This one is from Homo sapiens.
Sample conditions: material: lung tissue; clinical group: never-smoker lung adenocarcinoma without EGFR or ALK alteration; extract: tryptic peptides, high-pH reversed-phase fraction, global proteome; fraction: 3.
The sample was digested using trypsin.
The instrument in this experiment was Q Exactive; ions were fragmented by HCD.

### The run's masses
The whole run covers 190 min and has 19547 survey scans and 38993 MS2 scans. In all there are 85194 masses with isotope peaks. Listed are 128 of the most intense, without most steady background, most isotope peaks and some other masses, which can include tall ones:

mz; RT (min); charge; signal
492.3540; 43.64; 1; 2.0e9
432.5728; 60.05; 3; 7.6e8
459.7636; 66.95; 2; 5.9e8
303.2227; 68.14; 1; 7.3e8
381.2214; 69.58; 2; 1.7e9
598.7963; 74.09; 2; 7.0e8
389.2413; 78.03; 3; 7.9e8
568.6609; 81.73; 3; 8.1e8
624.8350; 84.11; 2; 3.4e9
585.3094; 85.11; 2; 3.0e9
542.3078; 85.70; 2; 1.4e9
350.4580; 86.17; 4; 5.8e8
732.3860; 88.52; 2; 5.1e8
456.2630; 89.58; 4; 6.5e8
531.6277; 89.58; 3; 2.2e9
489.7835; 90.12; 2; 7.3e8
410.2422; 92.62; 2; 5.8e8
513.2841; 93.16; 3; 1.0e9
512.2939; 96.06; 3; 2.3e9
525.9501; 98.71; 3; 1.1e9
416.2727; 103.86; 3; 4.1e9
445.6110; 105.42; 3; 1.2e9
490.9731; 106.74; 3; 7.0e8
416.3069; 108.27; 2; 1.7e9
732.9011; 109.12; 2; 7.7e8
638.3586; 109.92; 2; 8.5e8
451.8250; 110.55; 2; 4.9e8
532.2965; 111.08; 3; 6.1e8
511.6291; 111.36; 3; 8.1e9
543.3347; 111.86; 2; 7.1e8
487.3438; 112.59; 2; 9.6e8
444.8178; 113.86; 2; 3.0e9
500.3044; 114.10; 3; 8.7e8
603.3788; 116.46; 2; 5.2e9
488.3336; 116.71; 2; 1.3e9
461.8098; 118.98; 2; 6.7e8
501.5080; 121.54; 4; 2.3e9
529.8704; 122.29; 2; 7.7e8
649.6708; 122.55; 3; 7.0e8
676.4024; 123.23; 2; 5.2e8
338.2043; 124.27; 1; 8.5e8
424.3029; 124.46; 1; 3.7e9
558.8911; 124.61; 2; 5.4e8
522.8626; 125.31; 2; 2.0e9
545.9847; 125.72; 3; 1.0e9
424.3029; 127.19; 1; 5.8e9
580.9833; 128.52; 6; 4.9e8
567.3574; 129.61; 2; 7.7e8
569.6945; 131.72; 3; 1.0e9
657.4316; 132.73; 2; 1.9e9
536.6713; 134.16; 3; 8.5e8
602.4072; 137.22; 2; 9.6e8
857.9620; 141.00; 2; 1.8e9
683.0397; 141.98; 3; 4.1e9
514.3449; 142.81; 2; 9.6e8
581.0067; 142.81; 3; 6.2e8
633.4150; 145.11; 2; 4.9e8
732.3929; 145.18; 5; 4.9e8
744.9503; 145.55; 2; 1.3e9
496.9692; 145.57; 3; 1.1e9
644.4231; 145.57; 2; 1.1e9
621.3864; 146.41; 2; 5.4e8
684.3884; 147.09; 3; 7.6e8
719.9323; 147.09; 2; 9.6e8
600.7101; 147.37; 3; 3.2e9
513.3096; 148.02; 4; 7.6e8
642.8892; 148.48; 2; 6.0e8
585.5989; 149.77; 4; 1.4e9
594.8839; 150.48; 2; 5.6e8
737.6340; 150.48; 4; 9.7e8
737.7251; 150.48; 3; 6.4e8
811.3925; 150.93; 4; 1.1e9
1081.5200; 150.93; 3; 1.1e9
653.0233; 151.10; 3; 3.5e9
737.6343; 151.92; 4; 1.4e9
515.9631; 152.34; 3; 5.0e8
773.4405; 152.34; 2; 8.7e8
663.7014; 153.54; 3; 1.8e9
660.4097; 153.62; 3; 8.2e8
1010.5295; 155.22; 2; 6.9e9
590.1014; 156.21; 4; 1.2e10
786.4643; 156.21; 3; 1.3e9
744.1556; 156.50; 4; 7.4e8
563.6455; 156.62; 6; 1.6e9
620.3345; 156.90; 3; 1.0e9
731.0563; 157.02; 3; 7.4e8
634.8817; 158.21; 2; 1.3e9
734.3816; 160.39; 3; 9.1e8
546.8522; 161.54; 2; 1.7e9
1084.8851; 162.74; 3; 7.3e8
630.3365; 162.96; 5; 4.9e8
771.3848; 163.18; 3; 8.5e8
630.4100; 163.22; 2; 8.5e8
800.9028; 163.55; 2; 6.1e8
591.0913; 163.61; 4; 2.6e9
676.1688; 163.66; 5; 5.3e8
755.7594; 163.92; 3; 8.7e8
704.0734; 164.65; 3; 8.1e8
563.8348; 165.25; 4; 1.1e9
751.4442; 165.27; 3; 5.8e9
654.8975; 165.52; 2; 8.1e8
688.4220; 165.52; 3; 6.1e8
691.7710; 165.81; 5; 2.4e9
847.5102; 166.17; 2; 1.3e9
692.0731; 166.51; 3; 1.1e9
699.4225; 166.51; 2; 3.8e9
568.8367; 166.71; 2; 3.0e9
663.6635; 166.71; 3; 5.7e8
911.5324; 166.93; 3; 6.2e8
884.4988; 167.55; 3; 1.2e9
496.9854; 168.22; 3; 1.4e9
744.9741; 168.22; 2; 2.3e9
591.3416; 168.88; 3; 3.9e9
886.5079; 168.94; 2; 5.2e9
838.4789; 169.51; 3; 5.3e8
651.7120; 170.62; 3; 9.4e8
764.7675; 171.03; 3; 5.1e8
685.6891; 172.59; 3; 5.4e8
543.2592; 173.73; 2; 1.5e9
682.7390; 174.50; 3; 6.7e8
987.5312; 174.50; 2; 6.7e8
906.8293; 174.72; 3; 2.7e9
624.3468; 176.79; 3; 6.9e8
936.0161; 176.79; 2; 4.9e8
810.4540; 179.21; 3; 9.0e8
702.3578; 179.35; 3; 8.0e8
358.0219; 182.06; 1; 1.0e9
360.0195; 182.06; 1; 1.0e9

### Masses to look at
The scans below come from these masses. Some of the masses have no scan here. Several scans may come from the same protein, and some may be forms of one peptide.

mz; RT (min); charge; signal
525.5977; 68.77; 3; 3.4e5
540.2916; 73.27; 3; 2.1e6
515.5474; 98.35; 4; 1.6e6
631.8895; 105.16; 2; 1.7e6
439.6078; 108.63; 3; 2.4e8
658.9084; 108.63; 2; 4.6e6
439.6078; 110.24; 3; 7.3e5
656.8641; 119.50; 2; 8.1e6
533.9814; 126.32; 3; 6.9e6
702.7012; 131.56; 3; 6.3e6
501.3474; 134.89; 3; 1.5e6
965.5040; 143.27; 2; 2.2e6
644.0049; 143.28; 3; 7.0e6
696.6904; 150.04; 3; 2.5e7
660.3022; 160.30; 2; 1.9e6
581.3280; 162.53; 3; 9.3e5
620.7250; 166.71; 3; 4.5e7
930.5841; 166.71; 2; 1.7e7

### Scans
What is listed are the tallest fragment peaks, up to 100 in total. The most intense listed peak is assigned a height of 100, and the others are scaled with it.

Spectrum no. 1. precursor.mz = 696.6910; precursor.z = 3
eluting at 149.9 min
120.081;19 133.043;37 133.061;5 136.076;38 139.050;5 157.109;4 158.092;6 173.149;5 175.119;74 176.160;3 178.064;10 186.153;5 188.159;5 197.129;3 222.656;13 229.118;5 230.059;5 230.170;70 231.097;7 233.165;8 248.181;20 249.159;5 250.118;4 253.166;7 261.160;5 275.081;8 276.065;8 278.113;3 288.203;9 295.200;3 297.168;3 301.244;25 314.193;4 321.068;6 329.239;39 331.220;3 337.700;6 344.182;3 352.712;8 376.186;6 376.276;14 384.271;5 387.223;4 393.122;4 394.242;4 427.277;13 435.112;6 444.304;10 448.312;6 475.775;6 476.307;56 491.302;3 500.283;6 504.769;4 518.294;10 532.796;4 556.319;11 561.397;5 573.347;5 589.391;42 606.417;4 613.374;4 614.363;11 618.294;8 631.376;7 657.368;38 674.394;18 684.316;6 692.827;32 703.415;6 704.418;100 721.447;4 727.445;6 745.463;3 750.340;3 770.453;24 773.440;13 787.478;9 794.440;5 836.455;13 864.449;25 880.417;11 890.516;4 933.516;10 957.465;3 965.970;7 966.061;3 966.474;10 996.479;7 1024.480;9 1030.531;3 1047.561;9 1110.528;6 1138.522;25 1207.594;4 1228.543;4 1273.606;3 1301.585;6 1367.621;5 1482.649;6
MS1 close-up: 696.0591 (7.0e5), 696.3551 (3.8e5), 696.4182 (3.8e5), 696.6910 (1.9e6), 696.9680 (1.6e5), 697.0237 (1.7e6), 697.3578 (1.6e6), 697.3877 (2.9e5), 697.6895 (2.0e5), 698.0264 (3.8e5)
Peak assignments:
| m/z | ion |
|---|---|
| 175.119 | y1 +R |
| 331.220 | y2 +R |
| 444.304 | y3 +L |
| 222.656 | y3++ |
| 573.347 | y4 +E |
| 674.394 | y5 +T |
| 337.700 | y5++ |
| 787.478 | y6 +I |
| 394.242 | y6++ |
| 475.775 | y7++ +Y |
| 532.796 | y8++ +N |
| 692.827 | y10++ +C[Carbamidomethyl]C[Carbamidomethyl] |
| 750.340 | y11++ +D |
| 880.417 | y13++ +FL |
| 329.239 | b1 +[TMT6plex]-V |
| 476.307 | b2 +F |
| 589.391 | b3 +L |
| 704.418 | b4 +D |
| 864.449 | b5 +C[Carbamidomethyl] |
| 1024.480 | b6 +C[Carbamidomethyl] |
| 1138.522 | b7 +N |
| 1301.585 | b8 +Y |
| 157.109 | y1-H2O |
| 158.092 | y1-NH3 |
| 314.193 | y2-NH3 |
| 427.277 | y3-NH3 |
| 556.319 | y4-NH3 |
| 657.368 | y5-NH3 |
| 770.453 | y6-NH3 |
| 933.516 | y7-NH3 |
| 1047.561 | y8-NH3 |
| 1207.594 | y9-NH3 |
| 1367.621 | y10-NH3 |
| 684.316 | y10-NH3++ |
| 1482.649 | y11-NH3 |
| 301.244 | a1 |
| 448.312 | a2 |
| 561.397 | a3 |
| 836.455 | a5 |
| 996.479 | a6 |
| 1110.528 | a7 |
| 229.118 | int. LD |
| 231.097 | int. TE |
| 233.165 | int. FL-CO |
| 250.118 | int. NY-CO |
| 261.160 | int. FL |
| 275.081 | int. C[Carbamidomethyl]N |
| 276.065 | int. DC[Carbamidomethyl] |
| 278.113 | int. NY |
| 321.068 | int. C[Carbamidomethyl]C[Carbamidomethyl] |
| 344.182 | int. ITE |
| 376.186 | int. FLD |
| 435.112 | int. C[Carbamidomethyl]C[Carbamidomethyl]N |
| 500.283 | int. TELR |
| 120.081 | F immonium |
| 133.043 | C(cam) immonium |
| 136.076 | Y immonium |
| 230.170 | cleaved tag |
Ranked matches: {"[TMT6plex]-VFLDC[Carbamidomethyl]C[Carbamidomethyl]NYITELRR": "99%"}
Protein: Complement C3 (C3, P01024)

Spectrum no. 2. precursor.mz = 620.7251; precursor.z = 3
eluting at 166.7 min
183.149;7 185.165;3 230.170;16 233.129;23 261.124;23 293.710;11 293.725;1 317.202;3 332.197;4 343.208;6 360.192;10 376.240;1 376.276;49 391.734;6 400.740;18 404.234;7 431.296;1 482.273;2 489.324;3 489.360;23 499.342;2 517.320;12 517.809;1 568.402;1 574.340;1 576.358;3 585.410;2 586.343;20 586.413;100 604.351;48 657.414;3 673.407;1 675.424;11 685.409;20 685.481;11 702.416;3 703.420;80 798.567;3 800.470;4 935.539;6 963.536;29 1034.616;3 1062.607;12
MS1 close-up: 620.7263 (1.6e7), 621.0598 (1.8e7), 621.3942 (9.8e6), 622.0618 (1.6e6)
Peak assignments:
| m/z | ion |
|---|---|
| 376.276 | y1 +K[TMT6plex] |
| 489.360 | y2 +L |
| 586.413 | y3 +P |
| 293.710 | y3++ |
| 685.481 | y4 +V |
| 798.567 | y5 +I |
| 317.202 | b1 +[TMT6plex]-S |
| 404.234 | b2 +S |
| 517.320 | b3 +L |
| 604.351 | b4 +S |
| 703.420 | b5 +V |
| 800.470 | b6 +P |
| 963.536 | b7 +Y |
| 1062.607 | b8 +V |
| 568.402 | y3-H2O |
| 586.343 | b4-H2O |
| 685.409 | b5-H2O |
| 376.240 | a2 |
| 489.324 | a3 |
| 576.358 | a4 |
| 675.424 | a5 |
| 935.539 | a7 |
| 1034.616 | a8 |
| 233.129 | int. PY-CO |
| 261.124 | int. PY |
| 360.192 | int. VPY |
| 230.170 | cleaved tag |
Ranked matches: {"[TMT6plex]-SSLSVPYVIVPLK[TMT6plex]": "99%"}
Protein: Complement C3 (C3, P01024)

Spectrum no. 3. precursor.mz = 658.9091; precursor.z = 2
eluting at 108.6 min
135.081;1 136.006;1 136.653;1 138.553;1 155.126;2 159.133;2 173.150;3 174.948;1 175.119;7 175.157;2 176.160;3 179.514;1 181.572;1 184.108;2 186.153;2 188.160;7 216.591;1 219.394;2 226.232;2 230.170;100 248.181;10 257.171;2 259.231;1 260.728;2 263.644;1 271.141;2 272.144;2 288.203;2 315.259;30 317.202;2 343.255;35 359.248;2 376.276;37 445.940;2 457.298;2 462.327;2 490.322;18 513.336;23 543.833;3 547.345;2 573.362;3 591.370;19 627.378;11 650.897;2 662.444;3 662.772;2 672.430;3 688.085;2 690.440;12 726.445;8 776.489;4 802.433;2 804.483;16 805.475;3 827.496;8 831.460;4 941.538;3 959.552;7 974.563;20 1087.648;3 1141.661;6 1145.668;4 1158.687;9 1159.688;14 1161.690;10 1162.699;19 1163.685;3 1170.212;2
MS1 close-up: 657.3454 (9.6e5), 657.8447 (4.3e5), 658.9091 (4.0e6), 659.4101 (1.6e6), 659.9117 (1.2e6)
Peak assignments:
| m/z | ion |
|---|---|
| 376.276 | y1 +K[TMT6plex] |
| 513.336 | y2 +H |
| 627.378 | y3 +N |
| 726.445 | y4 +V |
| 827.496 | y5 +T |
| 974.563 | y6 +F |
| 343.255 | b1 +[TMT6plex]-I |
| 490.322 | b2 +F |
| 591.370 | b3 +T |
| 690.440 | b4 +V |
| 804.483 | b5 +N |
| 941.538 | b6 +H |
| 359.248 | y1-NH3 |
| 573.362 | b3-H2O |
| 672.430 | b4-H2O |
| 315.259 | a1 |
| 462.327 | a2 |
| 662.444 | a4 |
| 776.489 | a5 |
| 230.170 | cleaved tag |
Ranked matches: {"[TMT6plex]-IFTVNHK[TMT6plex]": "99%"}
Protein: Complement C3 (C3, P01024)

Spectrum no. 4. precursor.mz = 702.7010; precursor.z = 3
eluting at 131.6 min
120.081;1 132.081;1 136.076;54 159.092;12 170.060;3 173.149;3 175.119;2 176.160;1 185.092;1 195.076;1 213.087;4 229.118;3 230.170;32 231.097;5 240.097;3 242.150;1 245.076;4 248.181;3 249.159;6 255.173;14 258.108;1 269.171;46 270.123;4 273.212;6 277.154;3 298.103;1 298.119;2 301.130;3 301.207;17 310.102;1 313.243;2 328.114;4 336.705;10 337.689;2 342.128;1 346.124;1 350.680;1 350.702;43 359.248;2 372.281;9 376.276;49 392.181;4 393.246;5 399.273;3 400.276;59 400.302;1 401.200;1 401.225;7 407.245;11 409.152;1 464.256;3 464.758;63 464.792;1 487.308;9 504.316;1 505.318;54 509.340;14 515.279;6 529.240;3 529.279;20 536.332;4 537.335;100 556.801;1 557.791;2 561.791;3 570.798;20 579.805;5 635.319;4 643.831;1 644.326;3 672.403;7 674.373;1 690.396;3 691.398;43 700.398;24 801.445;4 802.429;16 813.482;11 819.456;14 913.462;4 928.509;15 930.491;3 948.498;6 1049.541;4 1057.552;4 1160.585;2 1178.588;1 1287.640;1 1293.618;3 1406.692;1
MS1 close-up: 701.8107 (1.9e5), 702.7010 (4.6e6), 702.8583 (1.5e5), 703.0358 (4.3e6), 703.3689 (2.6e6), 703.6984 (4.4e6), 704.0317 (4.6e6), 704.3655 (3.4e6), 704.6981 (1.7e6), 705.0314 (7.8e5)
Peak assignments:
| m/z | ion |
|---|---|
| 376.276 | y1 +K[TMT6plex] |
| 505.318 | y2 +E |
| 691.398 | y3 +W |
| 819.456 | y4 +Q |
| 948.498 | y5 +E |
| 1049.541 | y6 +T |
| 1178.588 | y7 +E |
| 1293.618 | y8 +D |
| 1406.692 | y9 +L |
| 301.207 | b1 +[TMT6plex]-A |
| 400.276 | b2 +V |
| 537.335 | b3 +H |
| 269.171 | b3++ |
| 700.398 | b4 +Y |
| 350.702 | b4++ |
| 813.482 | b5 +L |
| 407.245 | b5++ |
| 928.509 | b6 +D |
| 464.758 | b6++ |
| 1057.552 | b7 +E |
| 529.279 | b7++ |
| 579.805 | b8++ +T |
| 1287.640 | b9 +E |
| 644.326 | b9++ |
| 359.248 | y1-NH3 |
| 487.308 | y2-H2O |
| 674.373 | y3-NH3 |
| 337.689 | y3-NH3++ |
| 801.445 | y4-H2O |
| 802.429 | y4-NH3 |
| 401.225 | y4-H2O++ |
| 930.491 | y5-H2O |
| 1160.585 | y7-H2O |
| 570.798 | b8-H2O++ |
| 635.319 | b9-H2O++ |
| 273.212 | a1 |
| 372.281 | a2 |
| 509.340 | a3 |
| 672.403 | a4 |
| 213.087 | int. ET-H2O |
| 229.118 | int. LD |
| 231.097 | int. ET |
| 240.097 | int. EQ-H2O |
| 245.076 | int. DE |
| 249.159 | int. YL-CO |
| 258.108 | int. EQ |
| 277.154 | int. YL |
| 301.130 | int. HY |
| 328.114 | int. DET-H2O |
| 346.124 | int. DET |
| 392.181 | int. YLD |
| 529.240 | int. HYLD |
| 136.076 | Y immonium |
| 159.092 | W immonium |
| 230.170 | cleaved tag |
Ranked matches: {"[TMT6plex]-AVHYLDETEQWEK[TMT6plex]": "99%"}
Protein: Complement C3 (C3, P01024)

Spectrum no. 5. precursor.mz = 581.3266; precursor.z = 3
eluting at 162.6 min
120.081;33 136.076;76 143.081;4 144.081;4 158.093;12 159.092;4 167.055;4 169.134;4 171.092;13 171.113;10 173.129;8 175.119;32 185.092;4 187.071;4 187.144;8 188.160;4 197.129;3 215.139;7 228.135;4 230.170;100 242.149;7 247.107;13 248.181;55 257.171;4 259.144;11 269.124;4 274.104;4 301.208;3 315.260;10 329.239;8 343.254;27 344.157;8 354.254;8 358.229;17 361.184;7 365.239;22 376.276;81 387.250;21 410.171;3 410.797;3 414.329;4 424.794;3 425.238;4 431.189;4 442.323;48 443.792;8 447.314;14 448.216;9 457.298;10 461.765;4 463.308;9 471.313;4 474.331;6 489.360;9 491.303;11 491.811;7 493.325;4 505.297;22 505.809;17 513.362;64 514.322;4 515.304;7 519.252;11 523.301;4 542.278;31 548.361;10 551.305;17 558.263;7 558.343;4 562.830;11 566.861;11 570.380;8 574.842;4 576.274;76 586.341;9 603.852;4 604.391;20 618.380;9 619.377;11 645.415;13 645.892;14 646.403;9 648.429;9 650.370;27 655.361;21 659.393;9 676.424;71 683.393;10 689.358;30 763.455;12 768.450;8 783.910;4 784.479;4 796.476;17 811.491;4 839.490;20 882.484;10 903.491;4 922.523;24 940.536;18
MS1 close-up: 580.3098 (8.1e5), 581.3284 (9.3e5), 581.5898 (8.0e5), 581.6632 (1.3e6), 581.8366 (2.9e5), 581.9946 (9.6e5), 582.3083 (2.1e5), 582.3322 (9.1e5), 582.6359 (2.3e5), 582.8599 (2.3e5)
Peak assignments:
| m/z | ion |
|---|---|
| 175.119 | y1 +R |
| 361.184 | y3 +GQ[Deamidated] |
| 448.216 | y4 +S |
| 519.252 | y5 +A |
| 576.274 | y6 +G |
| 689.358 | y7 +I |
| 903.491 | y9 +TL |
| 343.254 | b1 +[TMT6plex]-L |
| 442.323 | b2 +V |
| 513.362 | b3 +A |
| 676.424 | b4 +Y |
| 839.490 | b5 +Y |
| 940.536 | b6 +T |
| 158.093 | y1-NH3 |
| 344.157 | y3-NH3 |
| 431.189 | y4-NH3 |
| 558.263 | y6-H2O |
| 922.523 | b6-H2O |
| 315.260 | a1 |
| 414.329 | a2 |
| 648.429 | a4 |
| 811.491 | a5 |
| 242.149 | int. IGA |
| 274.104 | int. SGQ[Deamidated] |
| 136.076 | Y immonium |
| 230.170 | cleaved tag |
Ranked matches: {"[TMT6plex]-LVAYYTLIGASGQ[Deamidated]R": "98%"}
Protein: Complement C3 (C3, P01024)

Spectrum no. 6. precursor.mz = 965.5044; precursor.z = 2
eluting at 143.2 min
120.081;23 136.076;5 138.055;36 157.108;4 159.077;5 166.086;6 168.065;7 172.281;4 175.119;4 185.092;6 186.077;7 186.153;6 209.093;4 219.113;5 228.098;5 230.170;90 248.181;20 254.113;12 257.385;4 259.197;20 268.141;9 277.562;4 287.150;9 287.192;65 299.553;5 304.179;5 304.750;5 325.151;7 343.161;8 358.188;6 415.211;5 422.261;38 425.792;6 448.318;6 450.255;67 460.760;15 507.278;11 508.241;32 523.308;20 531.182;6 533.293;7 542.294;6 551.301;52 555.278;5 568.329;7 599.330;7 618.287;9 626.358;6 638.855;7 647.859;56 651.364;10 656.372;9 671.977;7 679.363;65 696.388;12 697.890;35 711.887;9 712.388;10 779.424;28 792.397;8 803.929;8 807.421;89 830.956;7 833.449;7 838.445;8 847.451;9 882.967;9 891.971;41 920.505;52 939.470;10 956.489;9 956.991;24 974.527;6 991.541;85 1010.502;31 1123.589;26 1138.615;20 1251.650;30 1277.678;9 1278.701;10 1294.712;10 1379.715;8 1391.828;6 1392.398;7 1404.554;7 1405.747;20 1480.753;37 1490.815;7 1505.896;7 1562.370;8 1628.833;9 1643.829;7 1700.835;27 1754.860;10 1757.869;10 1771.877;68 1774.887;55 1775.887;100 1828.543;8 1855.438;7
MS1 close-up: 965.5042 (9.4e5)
Peak assignments:
| m/z | ion |
|---|---|
| 166.086 | y1 +F |
| 508.241 | y5 |
| 792.397 | y7 +RQ |
| 939.470 | y8 +F |
| 1010.502 | y9 +A |
| 1123.589 | y10 +L |
| 1251.650 | y11 +Q |
| 1379.715 | y12 +Q |
| 1480.753 | y13 +T |
| 1643.829 | y14 +Y |
| 287.192 | b1 +[TMT6plex]-G |
| 450.255 | b2 +Y |
| 551.301 | b3 +T |
| 679.363 | b4 +Q |
| 807.421 | b5 +Q |
| 920.505 | b6 +L |
| 991.541 | b7 +A |
| 1138.615 | b8 +F |
| 1294.712 | b9 +R |
| 647.859 | b9++ |
| 711.887 | b10++ +Q |
| 803.929 | b12++ +PS |
| 847.451 | b13++ +S |
| 882.967 | b14++ +A |
| 219.113 | y2-H2O |
| 618.287 | y6-H2O |
| 533.293 | b3-H2O |
| 974.527 | b7-NH3 |
| 1277.678 | b9-NH3 |
| 638.855 | b9-H2O++ |
| 1405.747 | b10-NH3 |
| 838.445 | b13-H2O++ |
| 259.197 | a1 |
| 422.261 | a2 |
| 523.308 | a3 |
| 651.364 | a4 |
| 779.424 | a5 |
| 956.489 | p-H2O++ |
| 956.991 | p-NH3++ |
| 159.077 | int. SA |
| 185.092 | int. PS |
| 304.179 | int. FR |
| 343.161 | int. PSSA |
| 120.081 | F immonium |
| 136.076 | Y immonium |
| 230.170 | cleaved tag |
| 712.388 | b10++ isotope |
Ranked matches: {"[TMT6plex]-GYTQQLAFRQPSSAF": "99%"}
Protein: Complement C3 (C3, P01024)

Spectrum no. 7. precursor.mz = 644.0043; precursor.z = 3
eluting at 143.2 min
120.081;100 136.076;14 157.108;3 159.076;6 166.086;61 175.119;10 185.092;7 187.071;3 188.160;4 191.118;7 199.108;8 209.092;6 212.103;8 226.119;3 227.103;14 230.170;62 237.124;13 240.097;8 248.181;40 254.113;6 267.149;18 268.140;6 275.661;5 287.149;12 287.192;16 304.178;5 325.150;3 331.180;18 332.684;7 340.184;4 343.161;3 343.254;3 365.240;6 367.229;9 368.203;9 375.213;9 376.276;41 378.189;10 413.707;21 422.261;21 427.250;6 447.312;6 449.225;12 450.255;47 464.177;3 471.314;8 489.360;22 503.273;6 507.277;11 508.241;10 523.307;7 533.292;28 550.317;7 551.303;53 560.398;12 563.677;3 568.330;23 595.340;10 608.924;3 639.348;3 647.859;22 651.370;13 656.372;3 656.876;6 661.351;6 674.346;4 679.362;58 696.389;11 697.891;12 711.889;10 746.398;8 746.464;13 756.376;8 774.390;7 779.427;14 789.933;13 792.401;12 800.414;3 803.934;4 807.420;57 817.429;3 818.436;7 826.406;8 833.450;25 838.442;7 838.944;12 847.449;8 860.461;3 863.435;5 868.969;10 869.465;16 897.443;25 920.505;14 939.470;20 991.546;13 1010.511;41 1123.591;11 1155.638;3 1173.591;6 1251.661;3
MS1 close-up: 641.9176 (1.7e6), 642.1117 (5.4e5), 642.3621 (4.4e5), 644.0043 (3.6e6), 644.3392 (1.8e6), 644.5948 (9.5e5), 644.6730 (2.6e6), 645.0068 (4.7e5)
Same neutral mass as scan 6, at another charge and at about the same time. Recurring here: that scan's b13++, y1, y5, y7, y8, y9, y10 and y11.
Peak assignments:
| m/z | ion |
|---|---|
| 166.086 | y1 +F |
| 237.124 | y2 +A |
| 508.241 | y5 +PSS |
| 792.401 | y7 +RQ |
| 939.470 | y8 +F |
| 1010.511 | y9 +A |
| 1123.591 | y10 +L |
| 1251.661 | y11 +Q |
| 287.192 | b1 +[TMT6plex]-G |
| 450.255 | b2 +Y |
| 551.303 | b3 +T |
| 679.362 | b4 +Q |
| 807.420 | b5 +Q |
| 920.505 | b6 +L |
| 991.546 | b7 +A |
| 647.859 | b9++ +FR |
| 711.889 | b10++ +Q |
| 803.934 | b12++ +PS |
| 847.449 | b13++ +S |
| 774.390 | y7-H2O |
| 533.292 | b3-H2O |
| 661.351 | b4-H2O |
| 639.348 | b9-NH3++ |
| 838.442 | b13-H2O++ |
| 422.261 | a2 |
| 523.307 | a3 |
| 651.370 | a4 |
| 779.427 | a5 |
| 159.076 | int. SA |
| 185.092 | int. PS |
| 226.119 | int. QP |
| 304.178 | int. FR |
| 343.161 | int. PSSA |
| 375.213 | int. AFR |
| 503.273 | int. AFRQ |
| 120.081 | F immonium |
| 136.076 | Y immonium |
| 230.170 | cleaved tag |
| 838.944 | b13-H2O++ isotope |
Ranked matches: {"[TMT6plex]-GYTQQLAFRQPSSAF": "99%"}
Protein: Complement C3 (C3, P01024)

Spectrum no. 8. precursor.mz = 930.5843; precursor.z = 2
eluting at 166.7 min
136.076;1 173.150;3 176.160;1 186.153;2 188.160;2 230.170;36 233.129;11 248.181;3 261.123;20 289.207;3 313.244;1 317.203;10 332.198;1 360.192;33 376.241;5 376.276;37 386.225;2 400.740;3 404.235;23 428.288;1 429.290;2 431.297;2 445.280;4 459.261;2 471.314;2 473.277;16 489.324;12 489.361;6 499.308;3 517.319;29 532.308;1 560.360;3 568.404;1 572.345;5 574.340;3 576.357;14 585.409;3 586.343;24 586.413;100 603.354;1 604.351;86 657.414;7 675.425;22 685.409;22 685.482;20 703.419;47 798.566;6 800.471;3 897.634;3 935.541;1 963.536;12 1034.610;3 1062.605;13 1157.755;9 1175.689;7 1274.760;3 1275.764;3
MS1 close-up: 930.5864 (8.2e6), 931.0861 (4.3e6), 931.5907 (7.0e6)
The same neutral mass as scan 2, at another charge and at about the same time. Recurring here: that scan's b6, b7, b8, y1, y2, y3, y4 and y5.
Peak assignments:
| m/z | ion |
|---|---|
| 376.276 | y1 +K[TMT6plex] |
| 489.361 | y2 +L |
| 586.413 | y3 +P |
| 685.482 | y4 +V |
| 798.566 | y5 +I |
| 897.634 | y6 +V |
| 1157.755 | y8 +PY |
| 317.203 | b1 +[TMT6plex]-S |
| 404.235 | b2 +S |
| 517.319 | b3 +L |
| 604.351 | b4 +S |
| 703.419 | b5 +V |
| 800.471 | b6 +P |
| 963.536 | b7 +Y |
| 1062.605 | b8 +V |
| 1175.689 | b9 +I |
| 1274.760 | b10 +V |
| 568.404 | y3-H2O |
| 386.225 | b2-H2O |
| 499.308 | b3-H2O |
| 586.343 | b4-H2O |
| 685.409 | b5-H2O |
| 289.207 | a1 |
| 376.241 | a2 |
| 489.324 | a3 |
| 576.357 | a4 |
| 675.425 | a5 |
| 935.541 | a7 |
| 1034.610 | a8 |
| 233.129 | int. PY-CO |
| 261.123 | int. PY |
| 360.192 | int. VPY |
| 459.261 | int. VPYV |
| 473.277 | int. PYVI |
| 572.345 | int. PYVIV |
| 136.076 | Y immonium |
| 230.170 | cleaved tag |
| 1275.764 | b10 isotope |
Ranked matches: {"[TMT6plex]-SSLSVPYVIVPLK[TMT6plex]": "99%"}
Protein: Complement C3 (C3, P01024)

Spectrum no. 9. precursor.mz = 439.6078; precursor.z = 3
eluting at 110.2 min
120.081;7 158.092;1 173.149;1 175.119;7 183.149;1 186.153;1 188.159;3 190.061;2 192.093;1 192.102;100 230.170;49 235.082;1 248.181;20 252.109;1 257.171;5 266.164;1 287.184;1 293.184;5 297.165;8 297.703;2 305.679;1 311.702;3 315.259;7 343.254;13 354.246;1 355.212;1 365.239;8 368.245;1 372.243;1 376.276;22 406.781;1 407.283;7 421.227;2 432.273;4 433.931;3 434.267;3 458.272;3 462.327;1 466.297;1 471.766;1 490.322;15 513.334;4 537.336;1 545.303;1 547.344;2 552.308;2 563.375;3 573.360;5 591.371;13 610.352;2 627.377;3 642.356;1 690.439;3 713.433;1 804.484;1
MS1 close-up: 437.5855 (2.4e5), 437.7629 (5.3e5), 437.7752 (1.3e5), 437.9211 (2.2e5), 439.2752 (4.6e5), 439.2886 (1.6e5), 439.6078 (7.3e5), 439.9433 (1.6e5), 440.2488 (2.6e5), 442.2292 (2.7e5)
The same neutral mass as scan 3, at another charge, but 2 min later. Recurring here: that scan's b1, b2, b3, b4, b5, y1, y2 and y3.
Peak assignments:
| m/z | ion |
|---|---|
| 376.276 | y1 +K[TMT6plex] |
| 513.334 | y2 +H |
| 257.171 | y2++ |
| 627.377 | y3 +N |
| 343.254 | b1 +[TMT6plex]-I |
| 490.322 | b2 +F |
| 591.371 | b3 +T |
| 690.439 | b4 +V |
| 804.484 | b5 +N |
| 610.352 | y3-NH3 |
| 305.679 | y3-NH3++ |
| 355.212 | y4-NH3++ |
| 573.360 | b3-H2O |
| 315.259 | a1 |
| 462.327 | a2 |
| 563.375 | a3 |
| 433.931 | p-NH3+++ |
| 120.081 | F immonium |
| 230.170 | cleaved tag |
| 434.267 | p-NH3+++ isotope |
Ranked matches: {"[TMT6plex]-IFTVNHK[TMT6plex]": "99%"}
Protein: Complement C3 (C3, P01024)

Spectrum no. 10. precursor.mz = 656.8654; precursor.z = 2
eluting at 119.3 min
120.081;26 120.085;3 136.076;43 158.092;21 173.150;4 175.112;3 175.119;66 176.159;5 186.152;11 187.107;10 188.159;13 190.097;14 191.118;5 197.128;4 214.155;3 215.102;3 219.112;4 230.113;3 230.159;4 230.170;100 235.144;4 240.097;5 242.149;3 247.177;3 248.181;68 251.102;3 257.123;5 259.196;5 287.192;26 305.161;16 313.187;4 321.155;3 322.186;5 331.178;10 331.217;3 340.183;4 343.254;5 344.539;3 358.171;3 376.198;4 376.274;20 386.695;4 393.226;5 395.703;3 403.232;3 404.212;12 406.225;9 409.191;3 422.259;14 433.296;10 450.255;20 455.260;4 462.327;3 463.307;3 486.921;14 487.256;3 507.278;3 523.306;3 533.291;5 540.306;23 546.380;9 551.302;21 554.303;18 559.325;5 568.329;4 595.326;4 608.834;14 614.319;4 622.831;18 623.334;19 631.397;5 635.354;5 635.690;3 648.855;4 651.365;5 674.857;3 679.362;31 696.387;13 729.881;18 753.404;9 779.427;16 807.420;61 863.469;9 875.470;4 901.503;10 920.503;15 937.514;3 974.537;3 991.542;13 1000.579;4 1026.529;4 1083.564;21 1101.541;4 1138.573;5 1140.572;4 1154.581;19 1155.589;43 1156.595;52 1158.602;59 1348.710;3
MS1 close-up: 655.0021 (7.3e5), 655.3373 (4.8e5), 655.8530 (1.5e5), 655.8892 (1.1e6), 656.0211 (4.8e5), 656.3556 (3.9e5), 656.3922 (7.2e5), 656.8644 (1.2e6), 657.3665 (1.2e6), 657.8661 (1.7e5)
Compared with scan 7, the neutral mass is about 617.27 Da lighter. Recurring here: scan 7's b1, b2, b3, b4, b5, b6 and b7. Shifted by that mass: scan 7's y8 to 322.186 (y2 here), y9 to 393.226 (y3 here).
Peak assignments:
| m/z | ion |
|---|---|
| 175.119 | y1 +R |
| 322.186 | y2 +F |
| 393.226 | y3 +A |
| 863.469 | y7 |
| 1026.529 | y8 +Y |
| 287.192 | b1 +[TMT6plex]-G |
| 450.255 | b2 +Y |
| 551.302 | b3 +T |
| 679.362 | b4 +Q |
| 807.420 | b5 +Q |
| 920.503 | b6 +L |
| 991.542 | b7 +A |
| 158.092 | y1-NH3 |
| 305.161 | y2-NH3 |
| 376.198 | y3-NH3 |
| 533.291 | b3-H2O |
| 259.196 | a1 |
| 422.259 | a2 |
| 523.306 | a3 |
| 651.365 | a4 |
| 779.427 | a5 |
| 313.187 | int. QLA |
| 358.171 | int. TQQ |
| 120.081 | F immonium |
| 136.076 | Y immonium |
| 230.170 | cleaved tag |
Ranked matches: {"[TMT6plex]-GYTQQLAFR": "99%"}
Protein: Complement C3 (C3, P01024)

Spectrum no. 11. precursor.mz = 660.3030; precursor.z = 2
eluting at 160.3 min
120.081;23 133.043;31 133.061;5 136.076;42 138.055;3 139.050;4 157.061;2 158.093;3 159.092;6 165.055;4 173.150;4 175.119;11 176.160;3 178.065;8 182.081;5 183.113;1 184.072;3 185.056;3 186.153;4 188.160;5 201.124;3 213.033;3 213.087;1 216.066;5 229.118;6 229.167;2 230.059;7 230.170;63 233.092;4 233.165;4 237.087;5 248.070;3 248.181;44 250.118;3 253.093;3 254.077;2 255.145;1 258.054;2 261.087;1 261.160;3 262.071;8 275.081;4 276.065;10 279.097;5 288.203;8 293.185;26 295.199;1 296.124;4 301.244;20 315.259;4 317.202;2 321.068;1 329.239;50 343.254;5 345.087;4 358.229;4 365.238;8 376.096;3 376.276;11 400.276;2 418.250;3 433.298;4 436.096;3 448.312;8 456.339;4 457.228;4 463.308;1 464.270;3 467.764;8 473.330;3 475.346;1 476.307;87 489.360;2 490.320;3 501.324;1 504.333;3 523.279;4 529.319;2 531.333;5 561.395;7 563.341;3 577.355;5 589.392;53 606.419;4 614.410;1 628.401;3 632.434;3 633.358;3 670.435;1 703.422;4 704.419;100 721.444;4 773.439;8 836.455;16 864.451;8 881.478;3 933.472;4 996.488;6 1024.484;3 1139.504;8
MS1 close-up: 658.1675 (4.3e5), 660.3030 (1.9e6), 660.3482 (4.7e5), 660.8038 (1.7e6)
Against scan 1, the neutral mass is about 768.46 Da lighter. The peaks in common include that scan's b1, b2, b3, b4, b5 and b6.
Peak assignments:
| m/z | ion |
|---|---|
| 182.081 | y1 +Y |
| 296.124 | y2 +N |
| 329.239 | b1 +[TMT6plex]-V |
| 476.307 | b2 +F |
| 589.392 | b3 +L |
| 704.419 | b4 +D |
| 864.451 | b5 +C[Carbamidomethyl] |
| 1024.484 | b6 +C[Carbamidomethyl] |
| 279.097 | y2-NH3 |
| 301.244 | a1 |
| 448.312 | a2 |
| 561.395 | a3 |
| 836.455 | a5 |
| 996.488 | a6 |
| 201.124 | int. LD-CO |
| 229.118 | int. LD |
| 233.165 | int. FL-CO |
| 248.070 | int. DC[Carbamidomethyl]-CO |
| 261.160 | int. FL |
| 275.081 | int. C[Carbamidomethyl]N |
| 276.065 | int. DC[Carbamidomethyl] |
| 321.068 | int. C[Carbamidomethyl]C[Carbamidomethyl] |
| 436.096 | int. DC[Carbamidomethyl]C[Carbamidomethyl] |
| 120.081 | F immonium |
| 133.043 | C(cam) immonium |
| 136.076 | Y immonium |
| 230.170 | cleaved tag |
Ranked matches: {"[TMT6plex]-VFLDC[Carbamidomethyl]C[Carbamidomethyl]NY": "99%"}
Protein: Complement C3 (C3, P01024)

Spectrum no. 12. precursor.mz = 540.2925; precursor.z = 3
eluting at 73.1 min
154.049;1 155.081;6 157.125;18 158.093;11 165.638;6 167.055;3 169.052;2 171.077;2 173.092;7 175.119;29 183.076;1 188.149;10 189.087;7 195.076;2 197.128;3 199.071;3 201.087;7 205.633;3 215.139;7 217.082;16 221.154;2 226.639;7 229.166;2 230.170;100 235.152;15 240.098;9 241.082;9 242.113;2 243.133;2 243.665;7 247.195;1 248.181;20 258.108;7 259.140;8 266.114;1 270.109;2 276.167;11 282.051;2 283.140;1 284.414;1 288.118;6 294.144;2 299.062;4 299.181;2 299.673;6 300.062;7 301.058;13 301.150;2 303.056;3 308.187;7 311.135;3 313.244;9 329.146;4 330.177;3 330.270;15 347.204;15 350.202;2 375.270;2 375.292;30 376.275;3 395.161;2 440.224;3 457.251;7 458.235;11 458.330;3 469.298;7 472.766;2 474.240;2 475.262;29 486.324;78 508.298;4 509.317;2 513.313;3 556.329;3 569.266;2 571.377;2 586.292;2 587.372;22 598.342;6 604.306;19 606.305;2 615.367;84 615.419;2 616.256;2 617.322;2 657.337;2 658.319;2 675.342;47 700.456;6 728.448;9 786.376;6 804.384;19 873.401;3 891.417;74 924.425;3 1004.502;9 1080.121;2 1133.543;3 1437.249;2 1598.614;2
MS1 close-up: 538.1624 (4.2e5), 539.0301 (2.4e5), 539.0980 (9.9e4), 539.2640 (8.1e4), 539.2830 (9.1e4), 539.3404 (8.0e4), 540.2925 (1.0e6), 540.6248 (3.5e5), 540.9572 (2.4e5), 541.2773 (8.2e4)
Peak assignments:
| m/z | ion |
|---|---|
| 175.119 | y1 +R |
| 276.167 | y2 +T |
| 347.204 | y3 +A |
| 475.262 | y4 +Q |
| 604.306 | y5 +E |
| 675.342 | y6 +A |
| 804.384 | y7 +E |
| 891.417 | y8 +S |
| 1004.502 | y9 +L |
| 1133.543 | y10 +E |
| 486.324 | b2 +K[TMT6plex]Q |
| 243.665 | b2++ |
| 615.367 | b3 +E |
| 308.187 | b3++ |
| 728.448 | b4 +L |
| 472.766 | b6++ +SE |
| 158.093 | y1-NH3 |
| 259.140 | y2-NH3 |
| 330.177 | y3-NH3 |
| 457.251 | y4-H2O |
| 458.235 | y4-NH3 |
| 586.292 | y5-H2O |
| 294.144 | y5-NH3++ |
| 657.337 | y6-H2O |
| 658.319 | y6-NH3 |
| 786.376 | y7-H2O |
| 873.401 | y8-H2O |
| 469.298 | b2-NH3 |
| 235.152 | b2-NH3++ |
| 598.342 | b3-NH3 |
| 299.181 | b3-H2O++ |
| 299.673 | b3-NH3++ |
| 330.270 | a1 |
| 458.330 | a2 |
| 587.372 | a3 |
| 700.456 | a4 |
| 155.081 | int. AT-H2O |
| 173.092 | int. AT |
| 183.076 | int. EA-H2O |
| 189.087 | int. SE-CO |
| 199.071 | int. SE-H2O |
| 201.087 | int. EA |
| 215.139 | int. EL-CO |
| 217.082 | int. SE |
| 240.098 | int. QE-H2O |
| 243.133 | int. EL |
| 258.108 | int. QE |
| 270.109 | int. SEA-H2O |
| 283.140 | int. QAT-H2O |
| 288.118 | int. SEA |
| 301.150 | int. QAT |
| 311.135 | int. AEQ-H2O |
| 329.146 | int. AEQ |
| 230.170 | cleaved tag |
Ranked matches: {"K[TMT6plex]QELSEAEQATR": "75%", "[TMT6plex]-KQELSEAEQATR": "20%"}
Protein: Complement C3 (C3, P01024)

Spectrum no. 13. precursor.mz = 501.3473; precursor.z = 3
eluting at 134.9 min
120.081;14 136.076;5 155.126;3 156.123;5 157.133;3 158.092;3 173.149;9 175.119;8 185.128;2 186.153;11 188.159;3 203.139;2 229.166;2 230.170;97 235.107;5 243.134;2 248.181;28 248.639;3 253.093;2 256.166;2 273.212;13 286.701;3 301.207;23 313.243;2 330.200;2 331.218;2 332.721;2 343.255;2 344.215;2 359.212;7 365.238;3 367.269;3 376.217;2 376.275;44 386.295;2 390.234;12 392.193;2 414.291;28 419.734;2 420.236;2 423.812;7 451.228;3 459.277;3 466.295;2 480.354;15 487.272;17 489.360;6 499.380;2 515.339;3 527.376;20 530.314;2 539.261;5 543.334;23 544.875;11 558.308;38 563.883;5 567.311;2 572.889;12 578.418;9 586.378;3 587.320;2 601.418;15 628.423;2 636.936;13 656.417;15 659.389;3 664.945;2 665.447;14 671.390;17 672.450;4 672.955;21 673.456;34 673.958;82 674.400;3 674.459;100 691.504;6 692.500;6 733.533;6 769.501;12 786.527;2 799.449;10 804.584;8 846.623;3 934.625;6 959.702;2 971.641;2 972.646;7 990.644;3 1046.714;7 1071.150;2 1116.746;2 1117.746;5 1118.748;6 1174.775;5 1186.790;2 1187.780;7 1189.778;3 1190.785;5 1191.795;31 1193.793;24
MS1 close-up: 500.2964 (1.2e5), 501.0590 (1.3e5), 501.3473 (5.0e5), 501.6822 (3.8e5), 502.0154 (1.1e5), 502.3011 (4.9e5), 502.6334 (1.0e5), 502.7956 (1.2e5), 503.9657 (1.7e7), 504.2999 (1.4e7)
Peak assignments:
| m/z | ion |
|---|---|
| 376.275 | y1 +K[TMT6plex] |
| 733.533 | y2 +K[TMT6plex] |
| 367.269 | y2++ |
| 846.623 | y3 +I |
| 423.812 | y3++ |
| 959.702 | y4 +L |
| 480.354 | y4++ |
| 544.875 | y5++ +E |
| 601.418 | y6++ +L |
| 301.207 | b1 +[TMT6plex]-A |
| 414.291 | b2 +L |
| 543.334 | b3 +E |
| 656.417 | b4 +L |
| 769.501 | b5 +I |
| 563.883 | b6++ +K[TMT6plex] |
| 273.212 | a1 |
| 386.295 | a2 |
| 515.339 | a3 |
| 628.423 | a4 |
| 230.170 | cleaved tag |
Ranked matches: {"[TMT6plex]-ALELIK[TMT6plex]K[TMT6plex]": "60%", "[TMT6plex]-ALELLK[TMT6plex]K[TMT6plex]": "20%", "[TMT6plex]-AIELLK[TMT6plex]K[TMT6plex]": "15%"}
Protein: Complement C3 (C3, P01024) (or a close relative)

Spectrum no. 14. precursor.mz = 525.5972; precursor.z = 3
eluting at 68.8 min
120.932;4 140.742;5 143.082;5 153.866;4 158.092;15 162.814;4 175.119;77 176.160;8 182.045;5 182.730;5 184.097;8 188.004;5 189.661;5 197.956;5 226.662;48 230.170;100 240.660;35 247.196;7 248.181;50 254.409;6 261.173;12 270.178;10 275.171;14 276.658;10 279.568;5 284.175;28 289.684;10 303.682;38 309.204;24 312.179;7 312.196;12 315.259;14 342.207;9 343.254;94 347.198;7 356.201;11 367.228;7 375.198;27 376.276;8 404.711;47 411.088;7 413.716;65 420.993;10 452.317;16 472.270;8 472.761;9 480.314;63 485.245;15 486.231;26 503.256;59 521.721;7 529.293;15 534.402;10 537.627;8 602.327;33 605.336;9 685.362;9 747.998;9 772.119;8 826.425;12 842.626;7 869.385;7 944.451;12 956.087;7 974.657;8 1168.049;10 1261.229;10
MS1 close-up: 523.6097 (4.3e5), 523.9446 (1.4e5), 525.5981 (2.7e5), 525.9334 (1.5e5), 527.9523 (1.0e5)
Peak assignments:
| m/z | ion |
|---|---|
| 175.119 | y1 +R |
| 375.198 | y3 +AE |
| 503.256 | y4 +Q |
| 602.327 | y5 +V |
| 343.254 | b1 +[TMT6plex]-L |
| 480.314 | b2 +H |
| 240.660 | b2++ |
| 284.175 | b3++ +S |
| 356.201 | b5++ +GS |
| 826.425 | b6 +D |
| 413.716 | b6++ |
| 158.092 | y1-NH3 |
| 485.245 | y4-H2O |
| 486.231 | y4-NH3 |
| 685.362 | y6-CH4SO |
| 275.171 | b3-H2O++ |
| 303.682 | b4-H2O++ |
| 347.198 | b5-H2O++ |
| 404.711 | b6-H2O++ |
| 315.259 | a1 |
| 452.317 | a2 |
| 230.170 | cleaved tag |
Ranked matches: {"[TMT6plex]-LHSGSDM[Oxidation]VQAER": "99%"}
Protein: Complement C3 (C3, P01024)

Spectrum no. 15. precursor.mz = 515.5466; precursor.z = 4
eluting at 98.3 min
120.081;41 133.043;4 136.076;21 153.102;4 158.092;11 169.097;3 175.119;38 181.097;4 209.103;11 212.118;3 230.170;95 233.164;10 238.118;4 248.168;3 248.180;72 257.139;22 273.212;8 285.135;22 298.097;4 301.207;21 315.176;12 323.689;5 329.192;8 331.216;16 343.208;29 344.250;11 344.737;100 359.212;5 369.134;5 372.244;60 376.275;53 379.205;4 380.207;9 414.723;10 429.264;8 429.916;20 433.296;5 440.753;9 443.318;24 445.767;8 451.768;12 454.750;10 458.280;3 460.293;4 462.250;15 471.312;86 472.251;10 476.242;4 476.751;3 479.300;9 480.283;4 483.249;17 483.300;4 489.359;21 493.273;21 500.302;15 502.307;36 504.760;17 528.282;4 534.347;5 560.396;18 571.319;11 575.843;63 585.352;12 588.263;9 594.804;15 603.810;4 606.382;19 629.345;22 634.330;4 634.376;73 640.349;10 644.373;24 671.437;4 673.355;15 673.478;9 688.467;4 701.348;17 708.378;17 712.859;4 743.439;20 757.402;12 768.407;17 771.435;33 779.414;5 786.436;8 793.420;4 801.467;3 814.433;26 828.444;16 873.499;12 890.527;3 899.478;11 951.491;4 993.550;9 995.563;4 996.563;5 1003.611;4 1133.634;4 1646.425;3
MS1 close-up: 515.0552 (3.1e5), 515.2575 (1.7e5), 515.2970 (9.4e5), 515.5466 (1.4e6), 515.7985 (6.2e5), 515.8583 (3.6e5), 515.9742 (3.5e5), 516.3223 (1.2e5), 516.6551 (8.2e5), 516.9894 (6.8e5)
Peak assignments:
| m/z | ion |
|---|---|
| 376.275 | y1 +K[TMT6plex] |
| 688.467 | y4 +GVR |
| 344.737 | y4++ |
| 890.527 | y6 +SD |
| 445.767 | y6++ |
| 1003.611 | y7 +I |
| 502.307 | y7++ |
| 575.843 | y8++ +F |
| 644.373 | y9++ +H |
| 429.916 | y9+++ |
| 301.207 | b1 +[TMT6plex]-A |
| 372.244 | b2 +A |
| 471.312 | b3 +V |
| 634.376 | b4 +Y |
| 771.435 | b5 +H |
| 454.750 | b6++ +H |
| 528.282 | b7++ +F |
| 671.437 | y4-NH3 |
| 873.499 | y6-NH3 |
| 273.212 | a1 |
| 344.250 | a2 |
| 443.318 | a3 |
| 606.382 | a4 |
| 743.439 | a5 |
| 257.139 | int. HF-CO |
| 285.135 | int. HF |
| 120.081 | F immonium |
| 136.076 | Y immonium |
| 230.170 | cleaved tag |
Ranked matches: {"[TMT6plex]-AAVYHHFISDGVRK[TMT6plex] at M+1": "99%"}
Protein: Complement C3 (C3, P01024)

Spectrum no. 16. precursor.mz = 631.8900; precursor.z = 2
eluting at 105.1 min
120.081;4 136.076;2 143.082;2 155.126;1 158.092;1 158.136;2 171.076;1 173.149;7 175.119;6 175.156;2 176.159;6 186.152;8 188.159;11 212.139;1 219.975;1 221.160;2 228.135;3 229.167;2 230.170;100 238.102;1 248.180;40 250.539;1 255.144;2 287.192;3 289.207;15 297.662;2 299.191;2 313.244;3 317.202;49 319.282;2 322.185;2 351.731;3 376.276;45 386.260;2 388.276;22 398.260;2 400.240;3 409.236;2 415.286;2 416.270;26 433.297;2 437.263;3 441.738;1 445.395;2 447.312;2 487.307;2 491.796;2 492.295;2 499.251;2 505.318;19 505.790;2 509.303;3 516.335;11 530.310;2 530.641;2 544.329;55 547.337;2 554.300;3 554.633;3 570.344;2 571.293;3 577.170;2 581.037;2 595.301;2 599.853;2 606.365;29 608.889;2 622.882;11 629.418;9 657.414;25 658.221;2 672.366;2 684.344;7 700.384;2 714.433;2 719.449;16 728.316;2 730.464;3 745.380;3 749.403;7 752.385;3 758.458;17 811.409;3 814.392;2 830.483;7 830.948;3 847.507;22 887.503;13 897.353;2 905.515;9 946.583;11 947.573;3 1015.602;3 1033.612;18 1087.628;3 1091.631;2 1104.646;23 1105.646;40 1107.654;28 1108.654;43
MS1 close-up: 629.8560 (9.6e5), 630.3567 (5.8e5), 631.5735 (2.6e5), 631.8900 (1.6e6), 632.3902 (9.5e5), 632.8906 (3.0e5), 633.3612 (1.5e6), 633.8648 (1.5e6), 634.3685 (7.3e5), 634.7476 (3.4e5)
Peak assignments:
| m/z | ion |
|---|---|
| 376.276 | y1 +K[TMT6plex] |
| 505.318 | y2 +E |
| 606.365 | y3 +T |
| 719.449 | y4 +L |
| 847.507 | y5 +Q |
| 946.583 | y6 +V |
| 317.202 | b1 +[TMT6plex]-S |
| 416.270 | b2 +V |
| 544.329 | b3 +Q |
| 657.414 | b4 +L |
| 758.458 | b5 +T |
| 887.503 | b6 +E |
| 487.307 | y2-H2O |
| 830.483 | y5-NH3 |
| 398.260 | b2-H2O |
| 289.207 | a1 |
| 388.276 | a2 |
| 516.335 | a3 |
| 629.418 | a4 |
| 730.464 | a5 |
| 622.882 | p-H2O++ |
| 228.135 | int. VQ |
| 230.170 | cleaved tag |
Ranked matches: {"[TMT6plex]-SVQLTEK[TMT6plex]": "99%"}
Protein: Complement C3 (C3, P01024)

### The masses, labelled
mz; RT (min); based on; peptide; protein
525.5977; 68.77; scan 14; [TMT6plex]-LHSGSDM[Oxidation]VQAER; C3
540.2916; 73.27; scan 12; K[TMT6plex]QELSEAEQATR (site uncertain); C3
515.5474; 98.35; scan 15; [TMT6plex]-AAVYHHFISDGVRK[TMT6plex] at M+1; C3
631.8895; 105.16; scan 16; [TMT6plex]-SVQLTEK[TMT6plex]; C3
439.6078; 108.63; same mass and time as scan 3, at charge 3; [TMT6plex]-IFTVNHK[TMT6plex]; C3
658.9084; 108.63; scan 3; [TMT6plex]-IFTVNHK[TMT6plex]; C3
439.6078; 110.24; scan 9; [TMT6plex]-IFTVNHK[TMT6plex]; C3
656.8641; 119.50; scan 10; [TMT6plex]-GYTQQLAFR; C3
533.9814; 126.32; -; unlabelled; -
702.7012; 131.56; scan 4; [TMT6plex]-AVHYLDETEQWEK[TMT6plex]; C3
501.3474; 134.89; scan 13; [TMT6plex]-ALELIK[TMT6plex]K[TMT6plex] (I or L uncertain); C3 (or a close relative)
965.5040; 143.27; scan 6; [TMT6plex]-GYTQQLAFRQPSSAF; C3
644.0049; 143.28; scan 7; [TMT6plex]-GYTQQLAFRQPSSAF; C3
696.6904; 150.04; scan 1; [TMT6plex]-VFLDC[Carbamidomethyl]C[Carbamidomethyl]NYITELRR; C3
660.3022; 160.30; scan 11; [TMT6plex]-VFLDC[Carbamidomethyl]C[Carbamidomethyl]NY; C3
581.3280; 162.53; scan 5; [TMT6plex]-LVAYYTLIGASGQ[Deamidated]R; C3
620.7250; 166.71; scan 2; [TMT6plex]-SSLSVPYVIVPLK[TMT6plex]; C3
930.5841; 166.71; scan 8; [TMT6plex]-SSLSVPYVIVPLK[TMT6plex]; C3

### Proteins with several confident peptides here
- Scans 1, 2, 3, 4, 5, 6, 7, 8, 9, 10, 11, 12, 13, 14, 15 and 16: 13 peptides of Complement C3 (C3, P01024). These scans cover residues 149-155, 332-343, 428-439, 531-544, 672-678, 723-736, 892-904, 914-927, 1024-1036 and 1045-1066 of its 1663 residues. 1 of the peptides could also come from a close relative.